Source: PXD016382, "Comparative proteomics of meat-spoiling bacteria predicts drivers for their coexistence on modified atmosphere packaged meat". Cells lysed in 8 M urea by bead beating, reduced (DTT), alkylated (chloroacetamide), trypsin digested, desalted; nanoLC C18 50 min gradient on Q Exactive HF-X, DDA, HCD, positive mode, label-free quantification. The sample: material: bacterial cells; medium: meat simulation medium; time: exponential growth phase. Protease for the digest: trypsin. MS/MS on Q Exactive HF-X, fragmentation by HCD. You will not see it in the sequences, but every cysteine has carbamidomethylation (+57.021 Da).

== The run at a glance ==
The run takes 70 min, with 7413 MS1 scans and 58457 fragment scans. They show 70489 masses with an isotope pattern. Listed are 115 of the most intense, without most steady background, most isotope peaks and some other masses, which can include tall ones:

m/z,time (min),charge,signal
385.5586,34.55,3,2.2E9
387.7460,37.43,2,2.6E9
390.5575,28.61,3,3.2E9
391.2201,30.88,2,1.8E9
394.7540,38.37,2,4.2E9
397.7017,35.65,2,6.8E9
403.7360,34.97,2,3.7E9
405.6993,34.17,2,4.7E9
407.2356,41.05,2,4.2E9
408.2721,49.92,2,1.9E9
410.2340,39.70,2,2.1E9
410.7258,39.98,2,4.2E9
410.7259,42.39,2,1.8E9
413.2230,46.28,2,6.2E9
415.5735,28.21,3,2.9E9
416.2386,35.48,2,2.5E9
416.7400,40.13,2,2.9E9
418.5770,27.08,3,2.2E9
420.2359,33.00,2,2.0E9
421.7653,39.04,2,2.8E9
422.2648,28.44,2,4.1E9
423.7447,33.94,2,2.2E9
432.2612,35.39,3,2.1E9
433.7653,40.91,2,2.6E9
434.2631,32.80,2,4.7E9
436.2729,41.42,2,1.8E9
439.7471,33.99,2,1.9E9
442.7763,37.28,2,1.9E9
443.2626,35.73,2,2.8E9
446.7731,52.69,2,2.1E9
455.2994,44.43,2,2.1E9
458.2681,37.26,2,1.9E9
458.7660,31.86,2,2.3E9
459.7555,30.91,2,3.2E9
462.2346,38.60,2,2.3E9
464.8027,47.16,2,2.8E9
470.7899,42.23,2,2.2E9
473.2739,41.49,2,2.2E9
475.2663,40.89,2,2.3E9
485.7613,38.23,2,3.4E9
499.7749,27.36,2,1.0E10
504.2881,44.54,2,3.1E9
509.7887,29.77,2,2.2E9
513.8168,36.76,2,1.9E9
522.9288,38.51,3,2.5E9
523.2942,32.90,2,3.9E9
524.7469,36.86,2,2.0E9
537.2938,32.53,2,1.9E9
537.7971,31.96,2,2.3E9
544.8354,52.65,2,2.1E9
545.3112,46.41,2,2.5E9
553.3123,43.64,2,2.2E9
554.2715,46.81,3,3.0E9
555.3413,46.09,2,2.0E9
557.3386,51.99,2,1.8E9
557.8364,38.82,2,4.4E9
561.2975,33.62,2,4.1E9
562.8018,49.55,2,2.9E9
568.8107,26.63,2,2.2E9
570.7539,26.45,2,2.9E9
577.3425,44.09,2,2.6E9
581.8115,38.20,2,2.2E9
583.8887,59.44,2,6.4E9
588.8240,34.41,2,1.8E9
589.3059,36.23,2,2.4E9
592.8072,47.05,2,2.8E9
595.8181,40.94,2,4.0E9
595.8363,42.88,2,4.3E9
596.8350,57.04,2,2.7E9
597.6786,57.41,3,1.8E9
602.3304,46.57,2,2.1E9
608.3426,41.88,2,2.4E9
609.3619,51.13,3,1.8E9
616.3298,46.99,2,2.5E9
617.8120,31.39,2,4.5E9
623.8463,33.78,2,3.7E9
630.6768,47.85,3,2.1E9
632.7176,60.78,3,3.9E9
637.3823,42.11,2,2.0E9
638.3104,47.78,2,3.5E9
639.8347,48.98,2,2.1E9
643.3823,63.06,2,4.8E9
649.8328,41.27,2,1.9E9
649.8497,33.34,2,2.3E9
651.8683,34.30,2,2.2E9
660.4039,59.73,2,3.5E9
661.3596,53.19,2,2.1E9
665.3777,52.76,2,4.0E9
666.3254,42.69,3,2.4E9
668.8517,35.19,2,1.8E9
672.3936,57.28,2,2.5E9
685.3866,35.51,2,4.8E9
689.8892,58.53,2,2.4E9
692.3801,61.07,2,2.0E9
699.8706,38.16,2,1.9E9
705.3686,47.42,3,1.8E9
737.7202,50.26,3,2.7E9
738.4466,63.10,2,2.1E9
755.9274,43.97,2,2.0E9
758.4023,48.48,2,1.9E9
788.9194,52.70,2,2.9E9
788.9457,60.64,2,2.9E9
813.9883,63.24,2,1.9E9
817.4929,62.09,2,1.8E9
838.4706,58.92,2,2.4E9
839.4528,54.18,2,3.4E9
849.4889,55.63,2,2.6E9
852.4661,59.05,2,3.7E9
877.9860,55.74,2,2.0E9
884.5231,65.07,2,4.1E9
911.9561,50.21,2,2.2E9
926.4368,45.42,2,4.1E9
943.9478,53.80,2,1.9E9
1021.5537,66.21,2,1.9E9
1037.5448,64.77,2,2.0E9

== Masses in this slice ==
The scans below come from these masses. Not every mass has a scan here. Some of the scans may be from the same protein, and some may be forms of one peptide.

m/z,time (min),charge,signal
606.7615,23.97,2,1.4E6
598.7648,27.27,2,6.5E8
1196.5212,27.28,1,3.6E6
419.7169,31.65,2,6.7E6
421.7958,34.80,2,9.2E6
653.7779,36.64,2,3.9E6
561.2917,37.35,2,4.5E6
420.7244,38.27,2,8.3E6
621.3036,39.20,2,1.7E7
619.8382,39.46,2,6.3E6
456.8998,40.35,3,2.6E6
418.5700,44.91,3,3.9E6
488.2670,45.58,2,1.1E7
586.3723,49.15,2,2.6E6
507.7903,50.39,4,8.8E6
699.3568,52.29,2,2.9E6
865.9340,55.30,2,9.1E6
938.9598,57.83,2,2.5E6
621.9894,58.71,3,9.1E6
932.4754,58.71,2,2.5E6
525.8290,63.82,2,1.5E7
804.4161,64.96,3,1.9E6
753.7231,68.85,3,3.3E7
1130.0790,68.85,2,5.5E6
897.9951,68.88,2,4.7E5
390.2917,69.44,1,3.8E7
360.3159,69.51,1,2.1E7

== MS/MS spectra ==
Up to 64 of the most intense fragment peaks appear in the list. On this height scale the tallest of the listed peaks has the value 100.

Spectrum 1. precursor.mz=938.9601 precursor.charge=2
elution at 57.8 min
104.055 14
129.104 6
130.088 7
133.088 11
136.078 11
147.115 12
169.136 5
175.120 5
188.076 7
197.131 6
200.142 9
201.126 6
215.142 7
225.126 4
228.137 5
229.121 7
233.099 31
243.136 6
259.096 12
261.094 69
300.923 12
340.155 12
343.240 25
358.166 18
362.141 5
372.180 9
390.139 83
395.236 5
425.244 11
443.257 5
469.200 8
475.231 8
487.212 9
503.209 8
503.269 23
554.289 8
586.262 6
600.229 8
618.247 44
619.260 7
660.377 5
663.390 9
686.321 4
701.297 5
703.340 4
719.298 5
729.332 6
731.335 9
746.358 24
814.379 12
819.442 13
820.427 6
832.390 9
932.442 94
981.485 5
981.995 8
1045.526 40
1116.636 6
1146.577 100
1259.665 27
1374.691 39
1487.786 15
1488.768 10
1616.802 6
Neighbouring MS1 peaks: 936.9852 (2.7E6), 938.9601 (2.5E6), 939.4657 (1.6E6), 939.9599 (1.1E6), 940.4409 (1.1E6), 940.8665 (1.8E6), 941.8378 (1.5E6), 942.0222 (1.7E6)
Match: MEELDITIWQDCPVK - firm, 99%
From: Putative NAD(FAD) dehydrogenase (BTBSAS_230032, A0A2X0QJ05)
Peaks accounted for: 147.115 = y(1), 343.240 = y(3), 503.269 = y(4), 746.358 = y(6), 932.442 = y(7), 1045.526 = y(8), 1146.577 = y(9), 1259.665 = y(10), 1374.691 = y(11), 1487.786 = y(12), 1616.802 = y(13), 261.094 = b(2), 390.139 = b(3), 618.247 = b(5), 731.335 = b(6), 832.390 = b(7), 129.104 = y(1)-H2O, 130.088 = y(1)-NH3, 729.332 = y(6)-NH3, 814.379 = b(7)-H2O, 233.099 = a(2), 362.141 = a(3), 703.340 = a(6), 169.136 = internal-PV-CO, 197.131 = internal-PV, 201.126 = internal-LD-CO, 215.142 = internal-IT, 225.126 = internal-EL-H2O, 229.121 = internal-LD, 243.136 = internal-EL, 259.096 = internal-EE, 340.155 = internal-ELD-H2O, 358.166 = internal-ELD, 372.180 = internal-EEL, 443.257 = internal-LDIT, 487.212 = internal-EELD, 104.055 = M immonium

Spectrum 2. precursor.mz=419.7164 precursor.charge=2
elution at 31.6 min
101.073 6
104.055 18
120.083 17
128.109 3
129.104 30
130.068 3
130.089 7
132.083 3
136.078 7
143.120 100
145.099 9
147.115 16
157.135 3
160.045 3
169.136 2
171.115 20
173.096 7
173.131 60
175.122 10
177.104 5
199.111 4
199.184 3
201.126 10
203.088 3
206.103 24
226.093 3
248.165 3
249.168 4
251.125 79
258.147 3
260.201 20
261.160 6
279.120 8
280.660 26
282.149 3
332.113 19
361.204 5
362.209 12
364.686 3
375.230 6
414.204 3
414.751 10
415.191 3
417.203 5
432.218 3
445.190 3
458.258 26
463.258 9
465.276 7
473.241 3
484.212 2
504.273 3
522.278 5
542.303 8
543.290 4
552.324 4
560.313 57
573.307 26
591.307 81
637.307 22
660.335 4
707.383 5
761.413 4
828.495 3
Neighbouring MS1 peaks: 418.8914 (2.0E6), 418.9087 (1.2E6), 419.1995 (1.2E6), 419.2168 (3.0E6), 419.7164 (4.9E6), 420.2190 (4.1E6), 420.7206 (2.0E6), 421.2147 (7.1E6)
Match: MFPTTNK - firm, 99%
From: Putative NAD(FAD) dehydrogenase (BTBSAS_230032, A0A2X0QJ05)
Peaks accounted for: 147.115 = y(1), 261.160 = y(2), 362.209 = y(3), 463.258 = y(4), 560.313 = y(5), 280.660 = y(5)²⁺, 707.383 = y(6), 279.120 = b(2), 129.104 = y(1)-H2O, 130.089 = y(1)-NH3, 542.303 = y(5)-H2O, 543.290 = y(5)-NH3, 251.125 = a(2), 414.204 = internal-PTTN, 104.055 = M immonium, 120.083 = F immonium

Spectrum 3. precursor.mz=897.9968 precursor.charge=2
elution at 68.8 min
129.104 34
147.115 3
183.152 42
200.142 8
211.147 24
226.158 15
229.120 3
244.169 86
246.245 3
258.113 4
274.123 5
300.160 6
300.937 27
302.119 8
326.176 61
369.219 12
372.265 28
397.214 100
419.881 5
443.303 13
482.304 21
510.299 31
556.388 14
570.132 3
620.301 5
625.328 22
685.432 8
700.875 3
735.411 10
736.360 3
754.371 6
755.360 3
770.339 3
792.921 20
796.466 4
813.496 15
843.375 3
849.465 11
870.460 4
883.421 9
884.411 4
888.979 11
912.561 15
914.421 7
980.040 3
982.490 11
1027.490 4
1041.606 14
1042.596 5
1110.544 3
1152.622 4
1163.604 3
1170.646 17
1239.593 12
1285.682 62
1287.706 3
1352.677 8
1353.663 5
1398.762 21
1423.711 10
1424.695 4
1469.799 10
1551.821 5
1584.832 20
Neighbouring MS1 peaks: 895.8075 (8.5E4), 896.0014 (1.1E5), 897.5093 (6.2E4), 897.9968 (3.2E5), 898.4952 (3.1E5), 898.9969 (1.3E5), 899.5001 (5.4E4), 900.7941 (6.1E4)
Match: PLDAIDEEVQELAKPK - firm, 99%
From: Probable DNA-directed RNA polymerase subunit delta (rpoE, A0A1D2LST6)
Peaks accounted for: 147.115 = y(1), 244.169 = y(2), 372.265 = y(3), 443.303 = y(4), 556.388 = y(5), 685.432 = y(6), 813.496 = y(7), 912.561 = y(8), 1041.606 = y(9), 1170.646 = y(10), 1285.682 = y(11), 1398.762 = y(12), 1469.799 = y(13), 735.411 = y(13)²⁺, 1584.832 = y(14), 792.921 = y(14)²⁺, 849.465 = y(15)²⁺, 211.147 = b(2), 326.176 = b(3), 397.214 = b(4), 510.299 = b(5), 625.328 = b(6), 754.371 = b(7), 883.421 = b(8), 982.490 = b(9), 1110.544 = b(10), 1239.593 = b(11), 1352.677 = b(12), 1423.711 = b(13), 1551.821 = b(14), 129.104 = y(1)-H2O, 226.158 = y(2)-H2O, 796.466 = y(7)-NH3, 736.360 = b(7)-H2O, 183.152 = a(2), 369.219 = a(4), 482.304 = a(5), 888.979 = p-H2O²⁺, 200.142 = internal-AK, 229.120 = internal-LD, 258.113 = internal-QE, 300.160 = internal-LDA

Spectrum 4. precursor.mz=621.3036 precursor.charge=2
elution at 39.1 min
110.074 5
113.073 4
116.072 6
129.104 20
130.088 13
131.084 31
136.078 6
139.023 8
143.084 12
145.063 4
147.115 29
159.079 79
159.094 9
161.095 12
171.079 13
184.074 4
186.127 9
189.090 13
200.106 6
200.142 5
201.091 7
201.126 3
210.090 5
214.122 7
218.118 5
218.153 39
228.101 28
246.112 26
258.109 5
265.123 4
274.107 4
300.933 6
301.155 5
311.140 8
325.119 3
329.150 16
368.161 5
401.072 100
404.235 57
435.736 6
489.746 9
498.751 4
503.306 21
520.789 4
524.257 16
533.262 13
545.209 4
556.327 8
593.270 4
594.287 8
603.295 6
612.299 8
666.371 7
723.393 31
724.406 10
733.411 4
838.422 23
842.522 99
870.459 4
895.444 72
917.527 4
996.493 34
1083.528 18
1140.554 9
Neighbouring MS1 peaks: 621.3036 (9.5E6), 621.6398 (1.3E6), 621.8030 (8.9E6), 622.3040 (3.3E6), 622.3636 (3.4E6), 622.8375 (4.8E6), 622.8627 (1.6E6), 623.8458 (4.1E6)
Match: TGSTGDGYVWAK - firm, 99%
From: Putative NAD(FAD) dehydrogenase (BTBSAS_230032, A0A2X0QJ05)
Peaks accounted for: 147.115 = y(1), 218.153 = y(2), 404.235 = y(3), 503.306 = y(4), 666.371 = y(5), 723.393 = y(6), 838.422 = y(7), 895.444 = y(8), 996.493 = y(9), 498.751 = y(9)²⁺, 1083.528 = y(10), 1140.554 = y(11), 159.079 = b(2), 246.112 = b(3), 129.104 = y(1)-H2O, 130.088 = y(1)-NH3, 200.142 = y(2)-H2O, 201.126 = y(2)-NH3, 489.746 = y(9)-H2O²⁺, 533.262 = y(10)-H2O²⁺, 228.101 = b(3)-H2O, 329.150 = b(4)-H2O, 131.084 = a(2), 218.118 = a(3), 612.299 = p-H2O²⁺, 145.063 = internal-GS, 161.095 = internal-ST-CO, 171.079 = internal-ST-H2O, 189.090 = internal-ST, 274.107 = internal-TGD, 136.078 = Y immonium, 159.094 = W immonium

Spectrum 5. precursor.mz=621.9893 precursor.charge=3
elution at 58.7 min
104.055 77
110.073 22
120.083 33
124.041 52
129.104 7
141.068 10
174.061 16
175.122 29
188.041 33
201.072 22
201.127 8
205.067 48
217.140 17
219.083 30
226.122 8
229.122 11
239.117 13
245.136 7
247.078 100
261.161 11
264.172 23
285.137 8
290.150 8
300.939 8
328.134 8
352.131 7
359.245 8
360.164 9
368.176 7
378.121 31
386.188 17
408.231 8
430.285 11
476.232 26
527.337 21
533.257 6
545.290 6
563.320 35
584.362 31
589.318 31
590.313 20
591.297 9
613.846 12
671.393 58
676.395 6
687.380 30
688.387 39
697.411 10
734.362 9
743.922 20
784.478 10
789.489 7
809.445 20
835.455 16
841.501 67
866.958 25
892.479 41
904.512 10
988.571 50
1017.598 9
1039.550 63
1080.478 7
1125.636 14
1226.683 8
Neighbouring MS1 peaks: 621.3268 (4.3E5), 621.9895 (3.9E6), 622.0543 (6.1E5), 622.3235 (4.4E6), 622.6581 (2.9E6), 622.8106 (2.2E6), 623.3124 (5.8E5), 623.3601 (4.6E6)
Match: MDMIFTHFGISGPAALR - firm, 99%
From: Putative NAD(FAD) dehydrogenase (BTBSAS_230032, A0A2X0QJ05)
Peaks accounted for: 175.122 = y(1), 359.245 = y(3), 430.285 = y(4), 527.337 = y(5), 264.172 = y(5)²⁺, 584.362 = y(6), 671.393 = y(7), 784.478 = y(8), 841.501 = y(9), 988.571 = y(10), 1125.636 = y(11), 563.320 = y(11)²⁺, 1226.683 = y(12), 613.846 = y(12)²⁺, 687.380 = y(13)²⁺, 743.922 = y(14)²⁺, 809.445 = y(15)²⁺, 866.958 = y(16)²⁺, 247.078 = b(2), 378.121 = b(3), 1080.478 = b(9), 219.083 = a(2), 201.127 = internal-IS, 217.140 = internal-MI-CO, 226.122 = internal-GPA, 239.117 = internal-TH, 245.136 = internal-MI, 285.137 = internal-HF, 360.164 = internal-DMI, 368.176 = internal-FTH-H2O, 386.188 = internal-FTH, 533.257 = internal-FTHF, 104.055 = M immonium, 110.073 = H immonium, 120.083 = F immonium
Probable co-eluting peptide: GM[Oxidation]FGFVIWDR, charge 2, m/z 622.31; its peaks: 205.067 = b(2), 290.150 = y(2), 476.232 = y(3), 589.318 = y(4), 688.387 = y(5), 835.455 = y(6), 892.479 = y(7), 1039.550 = y(8)

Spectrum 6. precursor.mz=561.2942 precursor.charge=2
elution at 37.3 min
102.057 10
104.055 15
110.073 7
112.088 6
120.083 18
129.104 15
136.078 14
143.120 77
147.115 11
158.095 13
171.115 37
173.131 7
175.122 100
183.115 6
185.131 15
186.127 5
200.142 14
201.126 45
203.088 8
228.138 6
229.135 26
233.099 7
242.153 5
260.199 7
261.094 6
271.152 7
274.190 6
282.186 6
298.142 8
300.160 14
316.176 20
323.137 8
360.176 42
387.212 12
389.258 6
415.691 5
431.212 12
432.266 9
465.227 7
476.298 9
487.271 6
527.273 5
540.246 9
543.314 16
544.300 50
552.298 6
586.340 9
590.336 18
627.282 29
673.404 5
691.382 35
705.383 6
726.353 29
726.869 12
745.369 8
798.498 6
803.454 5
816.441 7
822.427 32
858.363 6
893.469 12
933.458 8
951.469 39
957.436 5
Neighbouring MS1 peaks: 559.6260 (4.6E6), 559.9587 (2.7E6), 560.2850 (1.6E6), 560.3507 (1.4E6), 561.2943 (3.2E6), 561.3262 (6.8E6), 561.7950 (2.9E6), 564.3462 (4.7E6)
Match: GIEMTNSTIR - firm, 99%
From: Antitermination protein BlgG (CNY62_04790, A0A1D2KK67)
Peaks accounted for: 175.122 = y(1), 389.258 = y(3), 590.336 = y(5), 691.382 = y(6), 822.427 = y(7), 951.469 = y(8), 171.115 = b(2), 300.160 = b(3), 158.095 = y(1)-NH3, 933.458 = y(8)-H2O, 143.120 = a(2), 102.057 = E immonium, 104.055 = M immonium, 112.088 = R-NH3 immonium

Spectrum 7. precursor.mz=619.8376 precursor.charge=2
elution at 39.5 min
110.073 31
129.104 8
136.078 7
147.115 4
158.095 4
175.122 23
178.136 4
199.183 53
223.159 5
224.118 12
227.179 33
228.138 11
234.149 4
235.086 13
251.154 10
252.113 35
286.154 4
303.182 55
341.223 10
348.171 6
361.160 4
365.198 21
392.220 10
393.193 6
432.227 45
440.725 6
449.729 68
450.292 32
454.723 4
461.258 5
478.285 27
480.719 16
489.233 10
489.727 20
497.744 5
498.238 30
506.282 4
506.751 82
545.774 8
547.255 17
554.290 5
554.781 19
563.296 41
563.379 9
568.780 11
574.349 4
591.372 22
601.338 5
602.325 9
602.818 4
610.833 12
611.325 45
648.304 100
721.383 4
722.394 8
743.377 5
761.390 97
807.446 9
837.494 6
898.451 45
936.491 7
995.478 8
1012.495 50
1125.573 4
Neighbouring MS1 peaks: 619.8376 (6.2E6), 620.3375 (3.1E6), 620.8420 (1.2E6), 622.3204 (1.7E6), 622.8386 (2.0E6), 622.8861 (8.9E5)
Match: ILNHLTDEQR - firm, 99%
From: Probable DNA-directed RNA polymerase subunit delta (rpoE, A0A1D2LST6)
Peaks accounted for: 175.122 = y(1), 303.182 = y(2), 432.227 = y(3), 547.255 = y(4), 648.304 = y(5), 761.390 = y(6), 898.451 = y(7), 449.729 = y(7)²⁺, 1012.495 = y(8), 506.751 = y(8)²⁺, 1125.573 = y(9), 563.296 = y(9)²⁺, 227.179 = b(2), 341.223 = b(3), 478.285 = b(4), 591.372 = b(5), 807.446 = b(7), 936.491 = b(8), 158.095 = y(1)-NH3, 286.154 = y(2)-NH3, 743.377 = y(6)-H2O, 440.725 = y(7)-H2O²⁺, 995.478 = y(8)-NH3, 497.744 = y(8)-H2O²⁺, 498.238 = y(8)-NH3²⁺, 554.290 = y(9)-H2O²⁺, 554.781 = y(9)-NH3²⁺, 461.258 = b(4)-NH3, 574.349 = b(5)-NH3, 199.183 = a(2), 450.292 = a(4), 610.833 = p-H2O²⁺, 611.325 = p-NH3²⁺, 223.159 = internal-HL-CO, 224.118 = internal-NH-CO, 228.138 = internal-LN, 251.154 = internal-HL, 252.113 = internal-NH, 365.198 = internal-LNH, 110.073 = H immonium

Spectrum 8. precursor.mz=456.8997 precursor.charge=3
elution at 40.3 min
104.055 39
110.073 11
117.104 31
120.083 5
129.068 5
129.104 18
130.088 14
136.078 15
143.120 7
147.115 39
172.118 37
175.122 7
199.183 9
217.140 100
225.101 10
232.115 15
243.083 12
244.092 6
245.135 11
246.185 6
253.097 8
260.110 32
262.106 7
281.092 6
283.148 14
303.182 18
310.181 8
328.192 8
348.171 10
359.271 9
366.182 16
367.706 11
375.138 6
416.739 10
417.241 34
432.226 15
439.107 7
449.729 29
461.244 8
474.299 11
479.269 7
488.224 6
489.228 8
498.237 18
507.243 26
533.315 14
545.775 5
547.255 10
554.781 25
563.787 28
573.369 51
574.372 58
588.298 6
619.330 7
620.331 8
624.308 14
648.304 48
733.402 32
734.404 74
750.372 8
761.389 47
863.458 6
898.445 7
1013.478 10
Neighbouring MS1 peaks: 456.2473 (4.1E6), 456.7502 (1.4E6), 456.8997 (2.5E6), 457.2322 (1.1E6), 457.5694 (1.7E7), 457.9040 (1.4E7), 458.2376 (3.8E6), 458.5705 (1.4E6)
Compared with scan 7, this peptide measures about 130.02 Da heavier. The peaks in common include scan 7's y(1), y(2), y(3), y(4), y(5), y(6), y(7) and y(7)²⁺.
Match: M[Oxidation]ILN[Ammonia-loss]HLTDEQR - fair, 75%
From: Probable DNA-directed RNA polymerase subunit delta (rpoE, A0A1D2LST6), if the peptide is right
Peaks accounted for: 175.122 = y(1), 303.182 = y(2), 432.226 = y(3), 547.255 = y(4), 648.304 = y(5), 761.389 = y(6), 898.445 = y(7), 449.729 = y(7)²⁺, 498.237 = y(8)²⁺, 554.781 = y(9)²⁺, 489.228 = y(8)-H2O²⁺, 545.775 = y(9)-H2O²⁺, 348.171 = internal-LN[Ammonia-loss]H, 104.055 = M immonium, 110.073 = H immonium

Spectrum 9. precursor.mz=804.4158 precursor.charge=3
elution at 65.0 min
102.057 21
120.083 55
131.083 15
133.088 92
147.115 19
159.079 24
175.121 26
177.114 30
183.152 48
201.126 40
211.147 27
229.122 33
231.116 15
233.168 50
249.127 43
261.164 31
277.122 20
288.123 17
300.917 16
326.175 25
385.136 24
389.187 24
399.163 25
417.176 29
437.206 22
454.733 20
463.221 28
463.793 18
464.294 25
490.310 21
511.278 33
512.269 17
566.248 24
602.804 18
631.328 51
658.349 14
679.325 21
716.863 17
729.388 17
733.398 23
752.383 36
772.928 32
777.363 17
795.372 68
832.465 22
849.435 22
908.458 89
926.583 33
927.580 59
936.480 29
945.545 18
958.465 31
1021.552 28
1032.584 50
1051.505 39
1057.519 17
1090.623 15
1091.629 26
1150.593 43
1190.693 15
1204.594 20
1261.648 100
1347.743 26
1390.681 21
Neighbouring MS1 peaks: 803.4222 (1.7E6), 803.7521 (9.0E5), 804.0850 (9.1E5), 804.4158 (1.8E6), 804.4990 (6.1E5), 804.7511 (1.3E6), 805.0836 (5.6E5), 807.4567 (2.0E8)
Match: HLDNESVLIEPLDSGLLEMMR - firm, 99%
From: Antitermination protein BlgG (CNY62_04790, A0A1D2KK67)
Peaks accounted for: 175.121 = y(1), 437.206 = y(3), 566.248 = y(4), 679.325 = y(5), 849.435 = y(7), 936.480 = y(8), 1051.505 = y(9), 1261.648 = y(11), 631.328 = y(11)²⁺, 1390.681 = y(12), 752.383 = y(13)²⁺, 795.372 = b(7), 908.458 = b(8), 454.733 = b(8)²⁺, 1021.552 = b(9), 511.278 = b(9)²⁺, 1150.593 = b(10), 777.363 = b(7)-H2O, 389.187 = b(7)-H2O²⁺, 729.388 = b(13)-H2O²⁺, 326.175 = internal-PLD, 102.057 = E immonium
Probable co-eluting peptide: FLSDISLVDQPFVK, charge 2, m/z 804.45; its peaks: 147.115 = y(1), 261.164 = b(2), 463.221 = b(4), 490.310 = y(4), 733.398 = y(6), 832.465 = y(7), 945.545 = y(8), 1032.584 = y(9)

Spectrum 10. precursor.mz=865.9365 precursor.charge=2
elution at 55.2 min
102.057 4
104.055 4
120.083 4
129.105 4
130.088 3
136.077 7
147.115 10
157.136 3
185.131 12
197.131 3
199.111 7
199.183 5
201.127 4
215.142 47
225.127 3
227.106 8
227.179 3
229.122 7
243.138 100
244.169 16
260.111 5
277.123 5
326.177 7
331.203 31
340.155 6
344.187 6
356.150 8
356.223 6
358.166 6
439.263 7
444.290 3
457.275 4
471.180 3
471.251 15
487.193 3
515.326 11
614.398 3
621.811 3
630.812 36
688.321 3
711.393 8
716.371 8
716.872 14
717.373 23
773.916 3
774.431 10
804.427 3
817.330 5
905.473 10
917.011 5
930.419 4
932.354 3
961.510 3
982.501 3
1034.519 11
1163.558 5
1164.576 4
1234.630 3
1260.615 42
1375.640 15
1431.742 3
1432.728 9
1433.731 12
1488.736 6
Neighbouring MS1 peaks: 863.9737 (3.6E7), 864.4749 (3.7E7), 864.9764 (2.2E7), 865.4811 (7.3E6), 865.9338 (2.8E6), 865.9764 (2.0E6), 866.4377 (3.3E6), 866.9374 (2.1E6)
Match: LEIDPEEMCVAISPK - firm, 99%
From: Putative NAD(FAD) dehydrogenase (BTBSAS_230032, A0A2X0QJ05)
Peaks accounted for: 147.115 = y(1), 244.169 = y(2), 331.203 = y(3), 444.290 = y(4), 515.326 = y(5), 614.398 = y(6), 774.431 = y(7), 905.473 = y(8), 1034.519 = y(9), 1163.558 = y(10), 1260.615 = y(11), 630.812 = y(11)²⁺, 1375.640 = y(12), 688.321 = y(12)²⁺, 1488.736 = y(13), 243.138 = b(2), 356.223 = b(3), 471.251 = b(4), 129.105 = y(1)-H2O, 130.088 = y(1)-NH3, 621.811 = y(11)-H2O²⁺, 225.127 = b(2)-H2O, 215.142 = a(2), 157.136 = internal-AI-CO, 185.131 = internal-AI, 199.111 = internal-PE-CO, 201.127 = internal-IS, 227.106 = internal-PE, 229.122 = internal-ID, 260.111 = internal-CV, 326.177 = internal-IDP, 340.155 = internal-EID-H2O, 356.150 = internal-PEE, 358.166 = internal-EID, 471.180 = internal-DPEE, 487.193 = internal-PEEM, 102.057 = E immonium, 104.055 = M immonium

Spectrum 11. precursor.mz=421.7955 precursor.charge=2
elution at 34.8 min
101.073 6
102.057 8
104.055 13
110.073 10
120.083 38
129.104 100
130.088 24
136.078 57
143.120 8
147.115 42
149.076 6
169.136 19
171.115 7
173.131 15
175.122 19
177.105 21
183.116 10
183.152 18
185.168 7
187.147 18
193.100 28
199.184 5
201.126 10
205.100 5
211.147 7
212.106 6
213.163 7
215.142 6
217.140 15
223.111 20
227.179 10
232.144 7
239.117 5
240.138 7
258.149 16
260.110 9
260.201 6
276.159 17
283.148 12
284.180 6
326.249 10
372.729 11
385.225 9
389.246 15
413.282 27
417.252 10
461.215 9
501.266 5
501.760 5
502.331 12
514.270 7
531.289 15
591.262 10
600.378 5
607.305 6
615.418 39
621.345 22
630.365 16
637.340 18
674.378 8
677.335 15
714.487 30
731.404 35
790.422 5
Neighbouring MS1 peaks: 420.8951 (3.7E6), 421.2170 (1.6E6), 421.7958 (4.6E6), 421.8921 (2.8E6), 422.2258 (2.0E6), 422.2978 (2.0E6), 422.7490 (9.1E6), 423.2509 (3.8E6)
Match: KVLLIEK - firm, 99%
From: Putative NAD(FAD) dehydrogenase (BTBSAS_230032, A0A2X0QJ05)
Peaks accounted for: 147.115 = y(1), 276.159 = y(2), 389.246 = y(3), 502.331 = y(4), 615.418 = y(5), 714.487 = y(6), 129.104 = y(1)-H2O, 130.088 = y(1)-NH3, 258.149 = y(2)-H2O, 211.147 = b(2)-NH3, 413.282 = p-NH3²⁺, 326.249 = internal-VLL, 102.057 = E immonium

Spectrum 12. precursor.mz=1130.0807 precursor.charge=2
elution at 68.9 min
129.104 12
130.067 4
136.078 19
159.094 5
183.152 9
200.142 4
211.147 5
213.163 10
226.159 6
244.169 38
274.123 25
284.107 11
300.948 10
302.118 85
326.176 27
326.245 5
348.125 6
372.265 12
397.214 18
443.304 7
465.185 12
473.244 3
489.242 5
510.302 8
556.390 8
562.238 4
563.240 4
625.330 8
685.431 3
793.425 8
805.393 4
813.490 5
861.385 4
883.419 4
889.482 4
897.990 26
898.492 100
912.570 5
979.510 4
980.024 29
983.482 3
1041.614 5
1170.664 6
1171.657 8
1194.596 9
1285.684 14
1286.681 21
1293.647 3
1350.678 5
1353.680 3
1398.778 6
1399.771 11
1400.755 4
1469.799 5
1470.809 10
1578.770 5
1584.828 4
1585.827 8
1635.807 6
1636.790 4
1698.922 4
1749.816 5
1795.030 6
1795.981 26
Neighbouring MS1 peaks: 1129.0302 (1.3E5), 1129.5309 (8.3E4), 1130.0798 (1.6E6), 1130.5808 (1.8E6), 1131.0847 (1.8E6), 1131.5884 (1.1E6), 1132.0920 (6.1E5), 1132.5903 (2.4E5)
Against scan 3, this peptide measures about 464.17 Da heavier. The two peak together, so the shorter may have broken off the longer in the ion source. Shared peaks include that scan's y(7), y(8), y(9), y(10), y(11), y(12), y(13) and y(14). Shifted by that mass: scan 3's b(4) to 861.385 (b(7) here).
Match: DWYPLDAIDEEVQELAKPK - firm, 99%
From: Probable DNA-directed RNA polymerase subunit delta (rpoE, A0A1D2LST6)
Peaks accounted for: 244.169 = y(2), 372.265 = y(3), 443.304 = y(4), 556.390 = y(5), 685.431 = y(6), 813.490 = y(7), 912.570 = y(8), 1041.614 = y(9), 1170.664 = y(10), 1285.684 = y(11), 1398.778 = y(12), 1469.799 = y(13), 1584.828 = y(14), 897.990 = y(16)²⁺, 979.510 = y(17)²⁺, 302.118 = b(2), 465.185 = b(3), 562.238 = b(4), 861.385 = b(7), 129.104 = y(1)-H2O, 226.159 = y(2)-H2O, 889.482 = y(16)-NH3²⁺, 284.107 = b(2)-H2O, 274.123 = a(2), 183.152 = internal-PL-CO, 200.142 = internal-AK, 211.147 = internal-PL, 326.176 = internal-PLD, 397.214 = internal-PLDA, 489.242 = internal-YPLD, 510.302 = internal-PLDAI, 625.330 = internal-PLDAID, 136.078 = Y immonium, 159.094 = W immonium, 1171.657 = y(10)+i, 1286.681 = y(11)+i

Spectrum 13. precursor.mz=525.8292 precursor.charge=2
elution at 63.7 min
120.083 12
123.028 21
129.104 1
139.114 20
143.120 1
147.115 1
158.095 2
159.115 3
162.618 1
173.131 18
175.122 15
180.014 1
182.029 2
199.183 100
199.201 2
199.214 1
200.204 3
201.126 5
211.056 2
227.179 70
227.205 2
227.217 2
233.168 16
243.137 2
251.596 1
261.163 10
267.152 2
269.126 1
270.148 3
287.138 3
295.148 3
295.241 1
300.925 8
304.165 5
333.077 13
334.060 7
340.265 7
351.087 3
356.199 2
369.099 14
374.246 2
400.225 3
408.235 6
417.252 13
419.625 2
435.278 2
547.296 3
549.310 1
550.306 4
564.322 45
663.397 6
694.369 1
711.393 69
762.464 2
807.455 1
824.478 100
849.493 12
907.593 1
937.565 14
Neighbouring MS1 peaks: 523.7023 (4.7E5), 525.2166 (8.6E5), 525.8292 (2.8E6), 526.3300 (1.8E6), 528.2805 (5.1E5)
Match: LLLFFIER - firm, 99%
From: Putative NAD(FAD) dehydrogenase (BTBSAS_230032, A0A2X0QJ05)
Peaks accounted for: 175.122 = y(1), 304.165 = y(2), 417.252 = y(3), 564.322 = y(4), 711.393 = y(5), 356.199 = y(5)²⁺, 824.478 = y(6), 937.565 = y(7), 227.179 = b(2), 340.265 = b(3), 158.095 = y(1)-NH3, 287.138 = y(2)-NH3, 400.225 = y(3)-NH3, 547.296 = y(4)-NH3, 694.369 = y(5)-NH3, 807.455 = y(6)-NH3, 199.183 = a(2), 233.168 = internal-LF-CO, 243.137 = internal-IE, 261.163 = internal-LF, 267.152 = internal-FF-CO, 295.148 = internal-FF, 374.246 = internal-LLF, 408.235 = internal-LFF, 120.083 = F immonium
Probable co-eluting peptide: SLSVLDFLR, charge 2, m/z 525.31; its peaks: 201.126 = b(2), 435.278 = y(3), 550.306 = y(4), 663.397 = y(5), 762.464 = y(6), 849.493 = y(7)

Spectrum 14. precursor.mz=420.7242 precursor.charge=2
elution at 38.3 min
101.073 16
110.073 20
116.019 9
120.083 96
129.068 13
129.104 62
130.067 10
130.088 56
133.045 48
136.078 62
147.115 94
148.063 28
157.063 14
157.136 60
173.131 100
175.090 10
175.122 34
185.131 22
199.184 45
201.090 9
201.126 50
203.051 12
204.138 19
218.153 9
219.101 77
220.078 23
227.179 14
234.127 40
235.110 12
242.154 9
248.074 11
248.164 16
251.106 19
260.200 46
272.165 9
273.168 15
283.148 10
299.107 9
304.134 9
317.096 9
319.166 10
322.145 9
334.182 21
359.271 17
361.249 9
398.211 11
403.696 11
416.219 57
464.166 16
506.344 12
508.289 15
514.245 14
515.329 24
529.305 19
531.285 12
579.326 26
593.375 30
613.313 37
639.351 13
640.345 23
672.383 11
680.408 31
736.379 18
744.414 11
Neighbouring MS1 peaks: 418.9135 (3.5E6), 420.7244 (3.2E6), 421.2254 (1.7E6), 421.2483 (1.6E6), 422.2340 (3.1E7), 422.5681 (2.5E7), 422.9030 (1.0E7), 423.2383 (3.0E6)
Match: CSSFVIK - firm, 98%
From: Putative NAD(FAD) dehydrogenase (BTBSAS_230032, A0A2X0QJ05)
Peaks accounted for: 147.115 = y(1), 260.200 = y(2), 359.271 = y(3), 506.344 = y(4), 593.375 = y(5), 680.408 = y(6), 248.074 = b(2), 129.104 = y(1)-H2O, 130.088 = y(1)-NH3, 317.096 = b(3)-H2O, 464.166 = b(4)-H2O, 133.045 = a(1), 220.078 = a(2), 304.134 = internal-SSF-H2O, 322.145 = internal-SSF, 334.182 = internal-SFV, 120.083 = F immonium

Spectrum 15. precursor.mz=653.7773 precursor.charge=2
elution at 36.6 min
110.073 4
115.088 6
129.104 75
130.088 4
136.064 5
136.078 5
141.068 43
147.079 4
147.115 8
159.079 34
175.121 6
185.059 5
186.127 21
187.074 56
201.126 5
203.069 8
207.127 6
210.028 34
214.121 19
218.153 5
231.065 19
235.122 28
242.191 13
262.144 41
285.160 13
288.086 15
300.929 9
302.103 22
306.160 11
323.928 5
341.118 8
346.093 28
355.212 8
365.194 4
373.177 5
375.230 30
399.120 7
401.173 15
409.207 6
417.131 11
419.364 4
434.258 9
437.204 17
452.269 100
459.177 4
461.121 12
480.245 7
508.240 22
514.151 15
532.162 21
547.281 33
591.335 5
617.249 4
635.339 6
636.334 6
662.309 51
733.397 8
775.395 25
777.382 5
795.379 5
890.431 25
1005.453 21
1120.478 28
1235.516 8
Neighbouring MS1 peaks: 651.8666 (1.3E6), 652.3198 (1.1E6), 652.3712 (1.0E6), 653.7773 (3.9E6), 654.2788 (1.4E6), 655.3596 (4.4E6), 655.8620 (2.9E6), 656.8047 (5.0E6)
Match: N[Deamidated]ADDDDIDGDLK - good, 90% / N[Deamidated]ADDDIDDGDLK - speculative, 10%
The peaks leave doubt about the order of one residue pair.
From: Probable DNA-directed RNA polymerase subunit delta (rpoE, A0A1D2LST6)
Peaks accounted for, taking the likeliest candidate: 147.115 = y(1), 375.230 = y(3), 547.281 = y(5), 775.395 = y(7), 890.431 = y(8), 1005.453 = y(9), 1120.478 = y(10), 187.074 = b(2), 302.103 = b(3), 417.131 = b(4), 532.162 = b(5), 129.104 = y(1)-H2O, 130.088 = y(1)-NH3, 242.191 = y(2)-H2O, 437.204 = y(8)-NH3²⁺, 399.120 = b(4)-H2O, 514.151 = b(5)-H2O, 159.079 = a(2), 288.086 = internal-DGD, 346.093 = internal-DDD, 401.173 = internal-DIDG, 459.177 = internal-DDDI, 461.121 = internal-DDDD

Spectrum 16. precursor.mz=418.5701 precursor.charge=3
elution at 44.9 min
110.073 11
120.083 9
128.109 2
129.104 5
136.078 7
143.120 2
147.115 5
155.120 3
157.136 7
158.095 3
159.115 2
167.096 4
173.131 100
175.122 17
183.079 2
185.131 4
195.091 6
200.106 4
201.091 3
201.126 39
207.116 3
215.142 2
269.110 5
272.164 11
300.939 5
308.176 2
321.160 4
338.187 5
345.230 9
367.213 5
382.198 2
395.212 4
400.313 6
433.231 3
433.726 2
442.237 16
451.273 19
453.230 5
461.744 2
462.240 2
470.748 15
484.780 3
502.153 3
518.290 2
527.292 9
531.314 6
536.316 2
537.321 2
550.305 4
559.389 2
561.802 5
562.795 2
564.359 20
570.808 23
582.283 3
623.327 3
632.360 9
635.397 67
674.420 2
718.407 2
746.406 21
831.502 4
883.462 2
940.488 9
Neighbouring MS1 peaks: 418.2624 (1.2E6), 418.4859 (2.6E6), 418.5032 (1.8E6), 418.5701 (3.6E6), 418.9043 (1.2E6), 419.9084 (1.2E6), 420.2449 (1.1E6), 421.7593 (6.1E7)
Match: ISLGHNTWGLR - firm, 99%
From: Probable DNA-directed RNA polymerase subunit delta (rpoE, A0A1D2LST6)
Peaks accounted for: 175.122 = y(1), 345.230 = y(3), 531.314 = y(4), 632.360 = y(5), 746.406 = y(6), 883.462 = y(7), 442.237 = y(7)²⁺, 940.488 = y(8), 470.748 = y(8)²⁺, 527.292 = y(9)²⁺, 570.808 = y(10)²⁺, 201.126 = b(2), 158.095 = y(1)-NH3, 433.231 = y(7)-H2O²⁺, 433.726 = y(7)-NH3²⁺, 461.744 = y(8)-H2O²⁺, 518.290 = y(9)-H2O²⁺, 561.802 = y(10)-H2O²⁺, 173.131 = a(2), 167.096 = internal-GH-CO, 195.091 = internal-GH, 308.176 = internal-LGH, 395.212 = internal-SLGH, 110.073 = H immonium

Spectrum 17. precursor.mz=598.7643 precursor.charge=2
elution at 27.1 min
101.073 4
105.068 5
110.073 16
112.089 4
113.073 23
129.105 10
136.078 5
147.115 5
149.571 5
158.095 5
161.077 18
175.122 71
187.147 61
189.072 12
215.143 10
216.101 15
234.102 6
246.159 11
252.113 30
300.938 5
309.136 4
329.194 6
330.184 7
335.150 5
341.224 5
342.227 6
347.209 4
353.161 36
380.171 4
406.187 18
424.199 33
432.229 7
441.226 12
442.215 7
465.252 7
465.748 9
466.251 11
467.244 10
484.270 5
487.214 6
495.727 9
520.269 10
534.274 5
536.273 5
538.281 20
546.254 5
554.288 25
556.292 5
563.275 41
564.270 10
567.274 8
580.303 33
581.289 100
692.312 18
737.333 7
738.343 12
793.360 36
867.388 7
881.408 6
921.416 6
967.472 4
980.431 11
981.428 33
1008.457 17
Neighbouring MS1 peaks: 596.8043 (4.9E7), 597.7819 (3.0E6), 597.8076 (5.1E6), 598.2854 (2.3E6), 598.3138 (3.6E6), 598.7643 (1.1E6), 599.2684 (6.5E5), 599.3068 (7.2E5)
Match: GMSQTEMQER - firm, 99%
From: Probable DNA-directed RNA polymerase subunit delta (rpoE, A0A1D2LST6)
Peaks accounted for: 175.122 = y(1), 432.229 = y(3), 563.275 = y(4), 692.312 = y(5), 793.360 = y(6), 921.416 = y(7), 1008.457 = y(8), 189.072 = b(2), 158.095 = y(1)-NH3, 495.727 = y(8)-H2O²⁺, 161.077 = a(2), 101.073 = Q immonium, 112.089 = R-NH3 immonium

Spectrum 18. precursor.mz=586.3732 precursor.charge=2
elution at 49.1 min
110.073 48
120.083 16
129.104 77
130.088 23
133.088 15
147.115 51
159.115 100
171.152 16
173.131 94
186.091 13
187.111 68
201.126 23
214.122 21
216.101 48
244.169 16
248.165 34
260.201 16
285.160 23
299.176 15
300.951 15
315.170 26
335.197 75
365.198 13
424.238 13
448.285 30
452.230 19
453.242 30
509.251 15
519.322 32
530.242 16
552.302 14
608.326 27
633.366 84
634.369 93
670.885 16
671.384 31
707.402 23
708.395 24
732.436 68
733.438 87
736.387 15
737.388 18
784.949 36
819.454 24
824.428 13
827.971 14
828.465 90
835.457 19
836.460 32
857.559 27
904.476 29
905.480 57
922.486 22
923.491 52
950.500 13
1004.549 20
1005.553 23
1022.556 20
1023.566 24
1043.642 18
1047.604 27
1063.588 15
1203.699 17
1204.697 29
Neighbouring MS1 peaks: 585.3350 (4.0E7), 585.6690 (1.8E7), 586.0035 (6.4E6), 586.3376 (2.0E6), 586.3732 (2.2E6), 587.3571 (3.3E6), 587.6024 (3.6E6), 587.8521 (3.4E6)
Match: KWVQLASVLK - good, 90%
From: Putative NAD(FAD) dehydrogenase (BTBSAS_230032, A0A2X0QJ05)
Peaks accounted for: 147.115 = y(1), 260.201 = y(2), 857.559 = y(8), 1043.642 = y(9), 130.088 = y(1)-NH3

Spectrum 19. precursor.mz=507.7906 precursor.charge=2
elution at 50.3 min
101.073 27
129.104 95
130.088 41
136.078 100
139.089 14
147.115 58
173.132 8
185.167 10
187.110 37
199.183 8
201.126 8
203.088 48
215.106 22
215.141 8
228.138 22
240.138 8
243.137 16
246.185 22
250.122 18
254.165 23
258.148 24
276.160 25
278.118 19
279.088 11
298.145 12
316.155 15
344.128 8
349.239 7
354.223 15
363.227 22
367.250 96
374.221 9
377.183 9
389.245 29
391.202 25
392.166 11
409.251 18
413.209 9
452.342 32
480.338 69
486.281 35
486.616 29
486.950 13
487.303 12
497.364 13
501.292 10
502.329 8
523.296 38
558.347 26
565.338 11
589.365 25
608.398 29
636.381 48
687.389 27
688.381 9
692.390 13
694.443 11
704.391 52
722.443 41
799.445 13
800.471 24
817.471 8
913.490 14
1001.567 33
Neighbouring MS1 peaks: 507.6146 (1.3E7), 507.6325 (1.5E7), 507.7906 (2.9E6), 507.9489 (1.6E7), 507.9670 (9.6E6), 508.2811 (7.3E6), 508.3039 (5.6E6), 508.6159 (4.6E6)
Match: DVLEALAQR - good, 85%
From: Putative NAD(FAD) dehydrogenase (BTBSAS_230032, A0A2X0QJ05)
Peaks accounted for: 374.221 = y(3), 487.303 = y(4), 558.347 = y(5), 687.389 = y(6), 800.471 = y(7), 215.106 = b(2), 187.110 = a(2), 101.073 = Q immonium
Probable co-eluting peptide: RPLIQNYLNYVK, charge 3, m/z 507.63; its peaks: 147.115 = y(1), 246.185 = y(2), 254.165 = b(2), 367.250 = b(3), 409.251 = y(3), 480.338 = b(4), 523.296 = y(4), 608.398 = b(5), 636.381 = y(5), 722.443 = b(6), 799.445 = y(6), 913.490 = y(7)

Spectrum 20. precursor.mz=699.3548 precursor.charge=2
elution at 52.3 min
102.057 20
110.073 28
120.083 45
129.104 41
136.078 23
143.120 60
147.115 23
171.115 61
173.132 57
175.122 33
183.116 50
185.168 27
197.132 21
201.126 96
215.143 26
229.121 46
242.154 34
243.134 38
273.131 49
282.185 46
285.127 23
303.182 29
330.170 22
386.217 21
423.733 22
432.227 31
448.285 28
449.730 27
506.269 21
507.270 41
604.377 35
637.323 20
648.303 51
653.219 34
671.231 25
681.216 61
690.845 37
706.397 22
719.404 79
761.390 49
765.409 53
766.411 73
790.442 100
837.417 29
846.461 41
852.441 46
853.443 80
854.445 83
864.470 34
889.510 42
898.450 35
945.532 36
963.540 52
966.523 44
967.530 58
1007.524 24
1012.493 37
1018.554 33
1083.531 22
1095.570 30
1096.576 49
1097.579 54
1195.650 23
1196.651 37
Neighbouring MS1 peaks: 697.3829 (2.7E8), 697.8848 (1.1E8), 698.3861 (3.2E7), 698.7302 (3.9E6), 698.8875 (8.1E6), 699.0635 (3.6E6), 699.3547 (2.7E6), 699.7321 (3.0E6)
Relative to scan 7, this peptide measures about 159.03 Da heavier. Recurring here: scan 7's y(1), y(2), y(3), y(5), y(6), y(7), y(7)²⁺ and y(8). Moved by the same mass: that scan's b(2) to 386.217 (b(3) here), b(4) to 637.323 (b(5) here).
Match: [Formyl]-MILNHLTDEQR - fair, 70%
From: Probable DNA-directed RNA polymerase subunit delta (rpoE, A0A1D2LST6), if the peptide is right
Peaks accounted for: 175.122 = y(1), 303.182 = y(2), 432.227 = y(3), 648.303 = y(5), 761.390 = y(6), 898.450 = y(7), 449.730 = y(7)²⁺, 1012.493 = y(8), 273.131 = b(2), 386.217 = b(3), 637.323 = b(5), 690.845 = p-NH3²⁺, 102.057 = E immonium, 110.073 = H immonium

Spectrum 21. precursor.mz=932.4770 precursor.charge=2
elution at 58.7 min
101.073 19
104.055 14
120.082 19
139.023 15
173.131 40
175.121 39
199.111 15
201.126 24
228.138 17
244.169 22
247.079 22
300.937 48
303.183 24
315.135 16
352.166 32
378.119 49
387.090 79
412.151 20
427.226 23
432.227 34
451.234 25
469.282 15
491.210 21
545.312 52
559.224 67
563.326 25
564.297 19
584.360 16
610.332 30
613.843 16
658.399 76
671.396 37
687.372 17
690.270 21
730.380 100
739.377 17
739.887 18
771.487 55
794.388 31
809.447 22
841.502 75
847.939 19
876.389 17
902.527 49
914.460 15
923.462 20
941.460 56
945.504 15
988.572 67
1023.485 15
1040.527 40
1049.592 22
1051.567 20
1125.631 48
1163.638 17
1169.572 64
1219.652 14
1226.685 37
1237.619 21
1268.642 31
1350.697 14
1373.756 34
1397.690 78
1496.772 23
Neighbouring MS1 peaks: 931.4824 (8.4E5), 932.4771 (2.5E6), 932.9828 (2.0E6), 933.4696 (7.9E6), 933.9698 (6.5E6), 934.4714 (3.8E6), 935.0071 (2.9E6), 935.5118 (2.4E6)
The same neutral mass as scan 5, in a different charge state and at about the same time. Shared peaks include scan 5's y(9), y(10), y(11), y(11)²⁺, y(12), y(12)²⁺, y(13)²⁺ and y(15)²⁺.
Match: MDMIFTHFGISGPAALR - firm, 99%
From: Putative NAD(FAD) dehydrogenase (BTBSAS_230032, A0A2X0QJ05)
Peaks accounted for: 175.121 = y(1), 584.360 = y(6), 671.396 = y(7), 841.502 = y(9), 988.572 = y(10), 1125.631 = y(11), 563.326 = y(11)²⁺, 1226.685 = y(12), 613.843 = y(12)²⁺, 1373.756 = y(13), 687.372 = y(13)²⁺, 809.447 = y(15)²⁺, 247.079 = b(2), 378.119 = b(3), 491.210 = b(4), 876.389 = b(7), 923.462 = p-H2O²⁺, 104.055 = M immonium, 120.082 = F immonium
Probable co-eluting peptide: GNPTVEVEVFTEAGGFGR, charge 2, m/z 933.47; its peaks: 564.297 = y(6), 794.388 = y(8), 941.460 = y(9), 1040.527 = y(10), 1169.572 = y(11), 1268.642 = y(12), 1397.690 = y(13)

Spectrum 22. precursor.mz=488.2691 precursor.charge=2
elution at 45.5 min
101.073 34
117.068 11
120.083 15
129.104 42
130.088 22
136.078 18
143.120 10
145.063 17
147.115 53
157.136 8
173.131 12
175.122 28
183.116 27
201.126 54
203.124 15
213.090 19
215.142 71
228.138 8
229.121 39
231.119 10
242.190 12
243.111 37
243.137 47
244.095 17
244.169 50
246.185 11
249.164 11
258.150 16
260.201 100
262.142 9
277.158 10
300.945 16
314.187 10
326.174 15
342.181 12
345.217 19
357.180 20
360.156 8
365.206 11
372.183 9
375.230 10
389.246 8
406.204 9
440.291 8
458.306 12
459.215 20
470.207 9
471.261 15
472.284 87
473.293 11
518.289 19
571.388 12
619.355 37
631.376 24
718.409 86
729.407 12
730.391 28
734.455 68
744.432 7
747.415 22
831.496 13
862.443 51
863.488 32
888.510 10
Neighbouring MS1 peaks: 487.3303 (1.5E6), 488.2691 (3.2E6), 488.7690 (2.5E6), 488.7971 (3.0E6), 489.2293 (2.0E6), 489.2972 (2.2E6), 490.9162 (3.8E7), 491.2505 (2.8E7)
Match: LDQFPDLK - firm, 99%
From: Putative NAD(FAD) dehydrogenase (BTBSAS_230032, A0A2X0QJ05)
Peaks accounted for: 147.115 = y(1), 260.201 = y(2), 375.230 = y(3), 472.284 = y(4), 619.355 = y(5), 747.415 = y(6), 862.443 = y(7), 229.121 = b(2), 357.180 = b(3), 129.104 = y(1)-H2O, 130.088 = y(1)-NH3, 242.190 = y(2)-H2O, 729.407 = y(6)-H2O, 730.391 = y(6)-NH3, 365.206 = y(6)-H2O²⁺, 201.126 = a(2), 326.174 = internal-PDL, 101.073 = Q immonium, 120.083 = F immonium
Probable co-eluting peptide: IEYILTPK, charge 2, m/z 488.80; its peaks: 243.137 = b(2), 244.169 = y(2), 345.217 = y(3), 406.204 = b(3), 458.306 = y(4), 571.388 = y(5), 734.455 = y(6)

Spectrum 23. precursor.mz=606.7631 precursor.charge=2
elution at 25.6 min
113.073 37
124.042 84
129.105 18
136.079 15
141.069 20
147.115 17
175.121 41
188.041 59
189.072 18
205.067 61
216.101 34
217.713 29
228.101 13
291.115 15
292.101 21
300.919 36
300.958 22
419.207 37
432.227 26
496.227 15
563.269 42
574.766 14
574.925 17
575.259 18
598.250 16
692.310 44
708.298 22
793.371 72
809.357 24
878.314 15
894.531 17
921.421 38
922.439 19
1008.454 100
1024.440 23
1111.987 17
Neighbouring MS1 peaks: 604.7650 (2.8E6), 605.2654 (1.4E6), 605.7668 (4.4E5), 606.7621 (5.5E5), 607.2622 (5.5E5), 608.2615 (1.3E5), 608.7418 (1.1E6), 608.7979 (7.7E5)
Compared with scan 17, the neutral mass is about 16.00 Da heavier. The peaks in common include scan 17's y(1), y(3), y(4), y(5), y(7) and y(8). Shifted by that mass: scan 17's b(2) to 205.067.
Match: GM[Oxidation]SQTEMQER - firm, 99%
From: Probable DNA-directed RNA polymerase subunit delta (rpoE, A0A1D2LST6)
Peaks accounted for: 175.121 = y(1), 432.227 = y(3), 563.269 = y(4), 692.310 = y(5), 921.421 = y(7), 1008.454 = y(8), 205.067 = b(2), 292.101 = b(3), 141.069 = b(2)-CH4SO, 228.101 = b(3)-CH4SO, 574.766 = p-CH4SO²⁺, 598.250 = p-NH3²⁺

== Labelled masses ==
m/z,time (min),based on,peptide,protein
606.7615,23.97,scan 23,GM[Oxidation]SQTEMQER,rpoE
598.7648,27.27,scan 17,GMSQTEMQER,rpoE
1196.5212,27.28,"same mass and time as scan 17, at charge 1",GMSQTEMQER,rpoE
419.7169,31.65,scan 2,MFPTTNK,Putative NAD(FAD) dehydrogenase (A0A2X0QJ05)
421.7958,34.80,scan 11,KVLLIEK,Putative NAD(FAD) dehydrogenase (A0A2X0QJ05)
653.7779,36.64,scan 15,N[Deamidated]ADDDDIDGDLK,rpoE
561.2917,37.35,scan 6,GIEMTNSTIR,Antitermination protein BlgG (A0A1D2KK67)
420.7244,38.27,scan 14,CSSFVIK,Putative NAD(FAD) dehydrogenase (A0A2X0QJ05)
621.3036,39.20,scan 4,TGSTGDGYVWAK,Putative NAD(FAD) dehydrogenase (A0A2X0QJ05)
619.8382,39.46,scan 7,ILNHLTDEQR,rpoE
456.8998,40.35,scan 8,M[Oxidation]ILN[Ammonia-loss]HLTDEQR (uncertain),"rpoE, if the peptide is right"
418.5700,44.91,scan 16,ISLGHNTWGLR,rpoE
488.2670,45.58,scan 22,LDQFPDLK,Putative NAD(FAD) dehydrogenase (A0A2X0QJ05)
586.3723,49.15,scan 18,KWVQLASVLK,Putative NAD(FAD) dehydrogenase (A0A2X0QJ05)
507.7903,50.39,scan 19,DVLEALAQR,Putative NAD(FAD) dehydrogenase (A0A2X0QJ05)
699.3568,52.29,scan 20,[Formyl]-MILNHLTDEQR (uncertain),"rpoE, if the peptide is right"
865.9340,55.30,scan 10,LEIDPEEMCVAISPK,Putative NAD(FAD) dehydrogenase (A0A2X0QJ05)
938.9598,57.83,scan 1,MEELDITIWQDCPVK,Putative NAD(FAD) dehydrogenase (A0A2X0QJ05)
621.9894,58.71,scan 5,MDMIFTHFGISGPAALR,Putative NAD(FAD) dehydrogenase (A0A2X0QJ05)
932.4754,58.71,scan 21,MDMIFTHFGISGPAALR,Putative NAD(FAD) dehydrogenase (A0A2X0QJ05)
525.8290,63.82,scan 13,LLLFFIER,Putative NAD(FAD) dehydrogenase (A0A2X0QJ05)
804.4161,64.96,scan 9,HLDNESVLIEPLDSGLLEMMR,Antitermination protein BlgG (A0A1D2KK67)
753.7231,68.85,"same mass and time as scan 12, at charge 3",DWYPLDAIDEEVQELAKPK,rpoE
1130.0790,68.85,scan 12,DWYPLDAIDEEVQELAKPK,rpoE
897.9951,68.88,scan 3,PLDAIDEEVQELAKPK,rpoE
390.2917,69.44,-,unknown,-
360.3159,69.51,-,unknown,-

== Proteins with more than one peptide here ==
- Scans 1, 2, 4, 5, 10, 11, 13, 14, 18, 19, 21 and 22: 11 peptides of Putative NAD(FAD) dehydrogenase (BTBSAS_230032, A0A2X0QJ05). These scans cover residues 28-34, 103-109, 112-135, 172-183, 236-259, 273-280 and 312-344 of its 432 residues.
- Scans 3, 7, 12, 15, 16, 17 and 23: 6 peptides of Probable DNA-directed RNA polymerase subunit delta (rpoE, A0A1D2LST6). These scans cover residues 2-11, 45-54, 69-98 and 137-148 of its 168 residues. Scans 8 and 20 may belong here too.
- Scans 6 and 9: 2 peptides of Antitermination protein BlgG (CNY62_04790, A0A1D2KK67). These scans cover residues 112-121 and 218-238 of its 284 residues.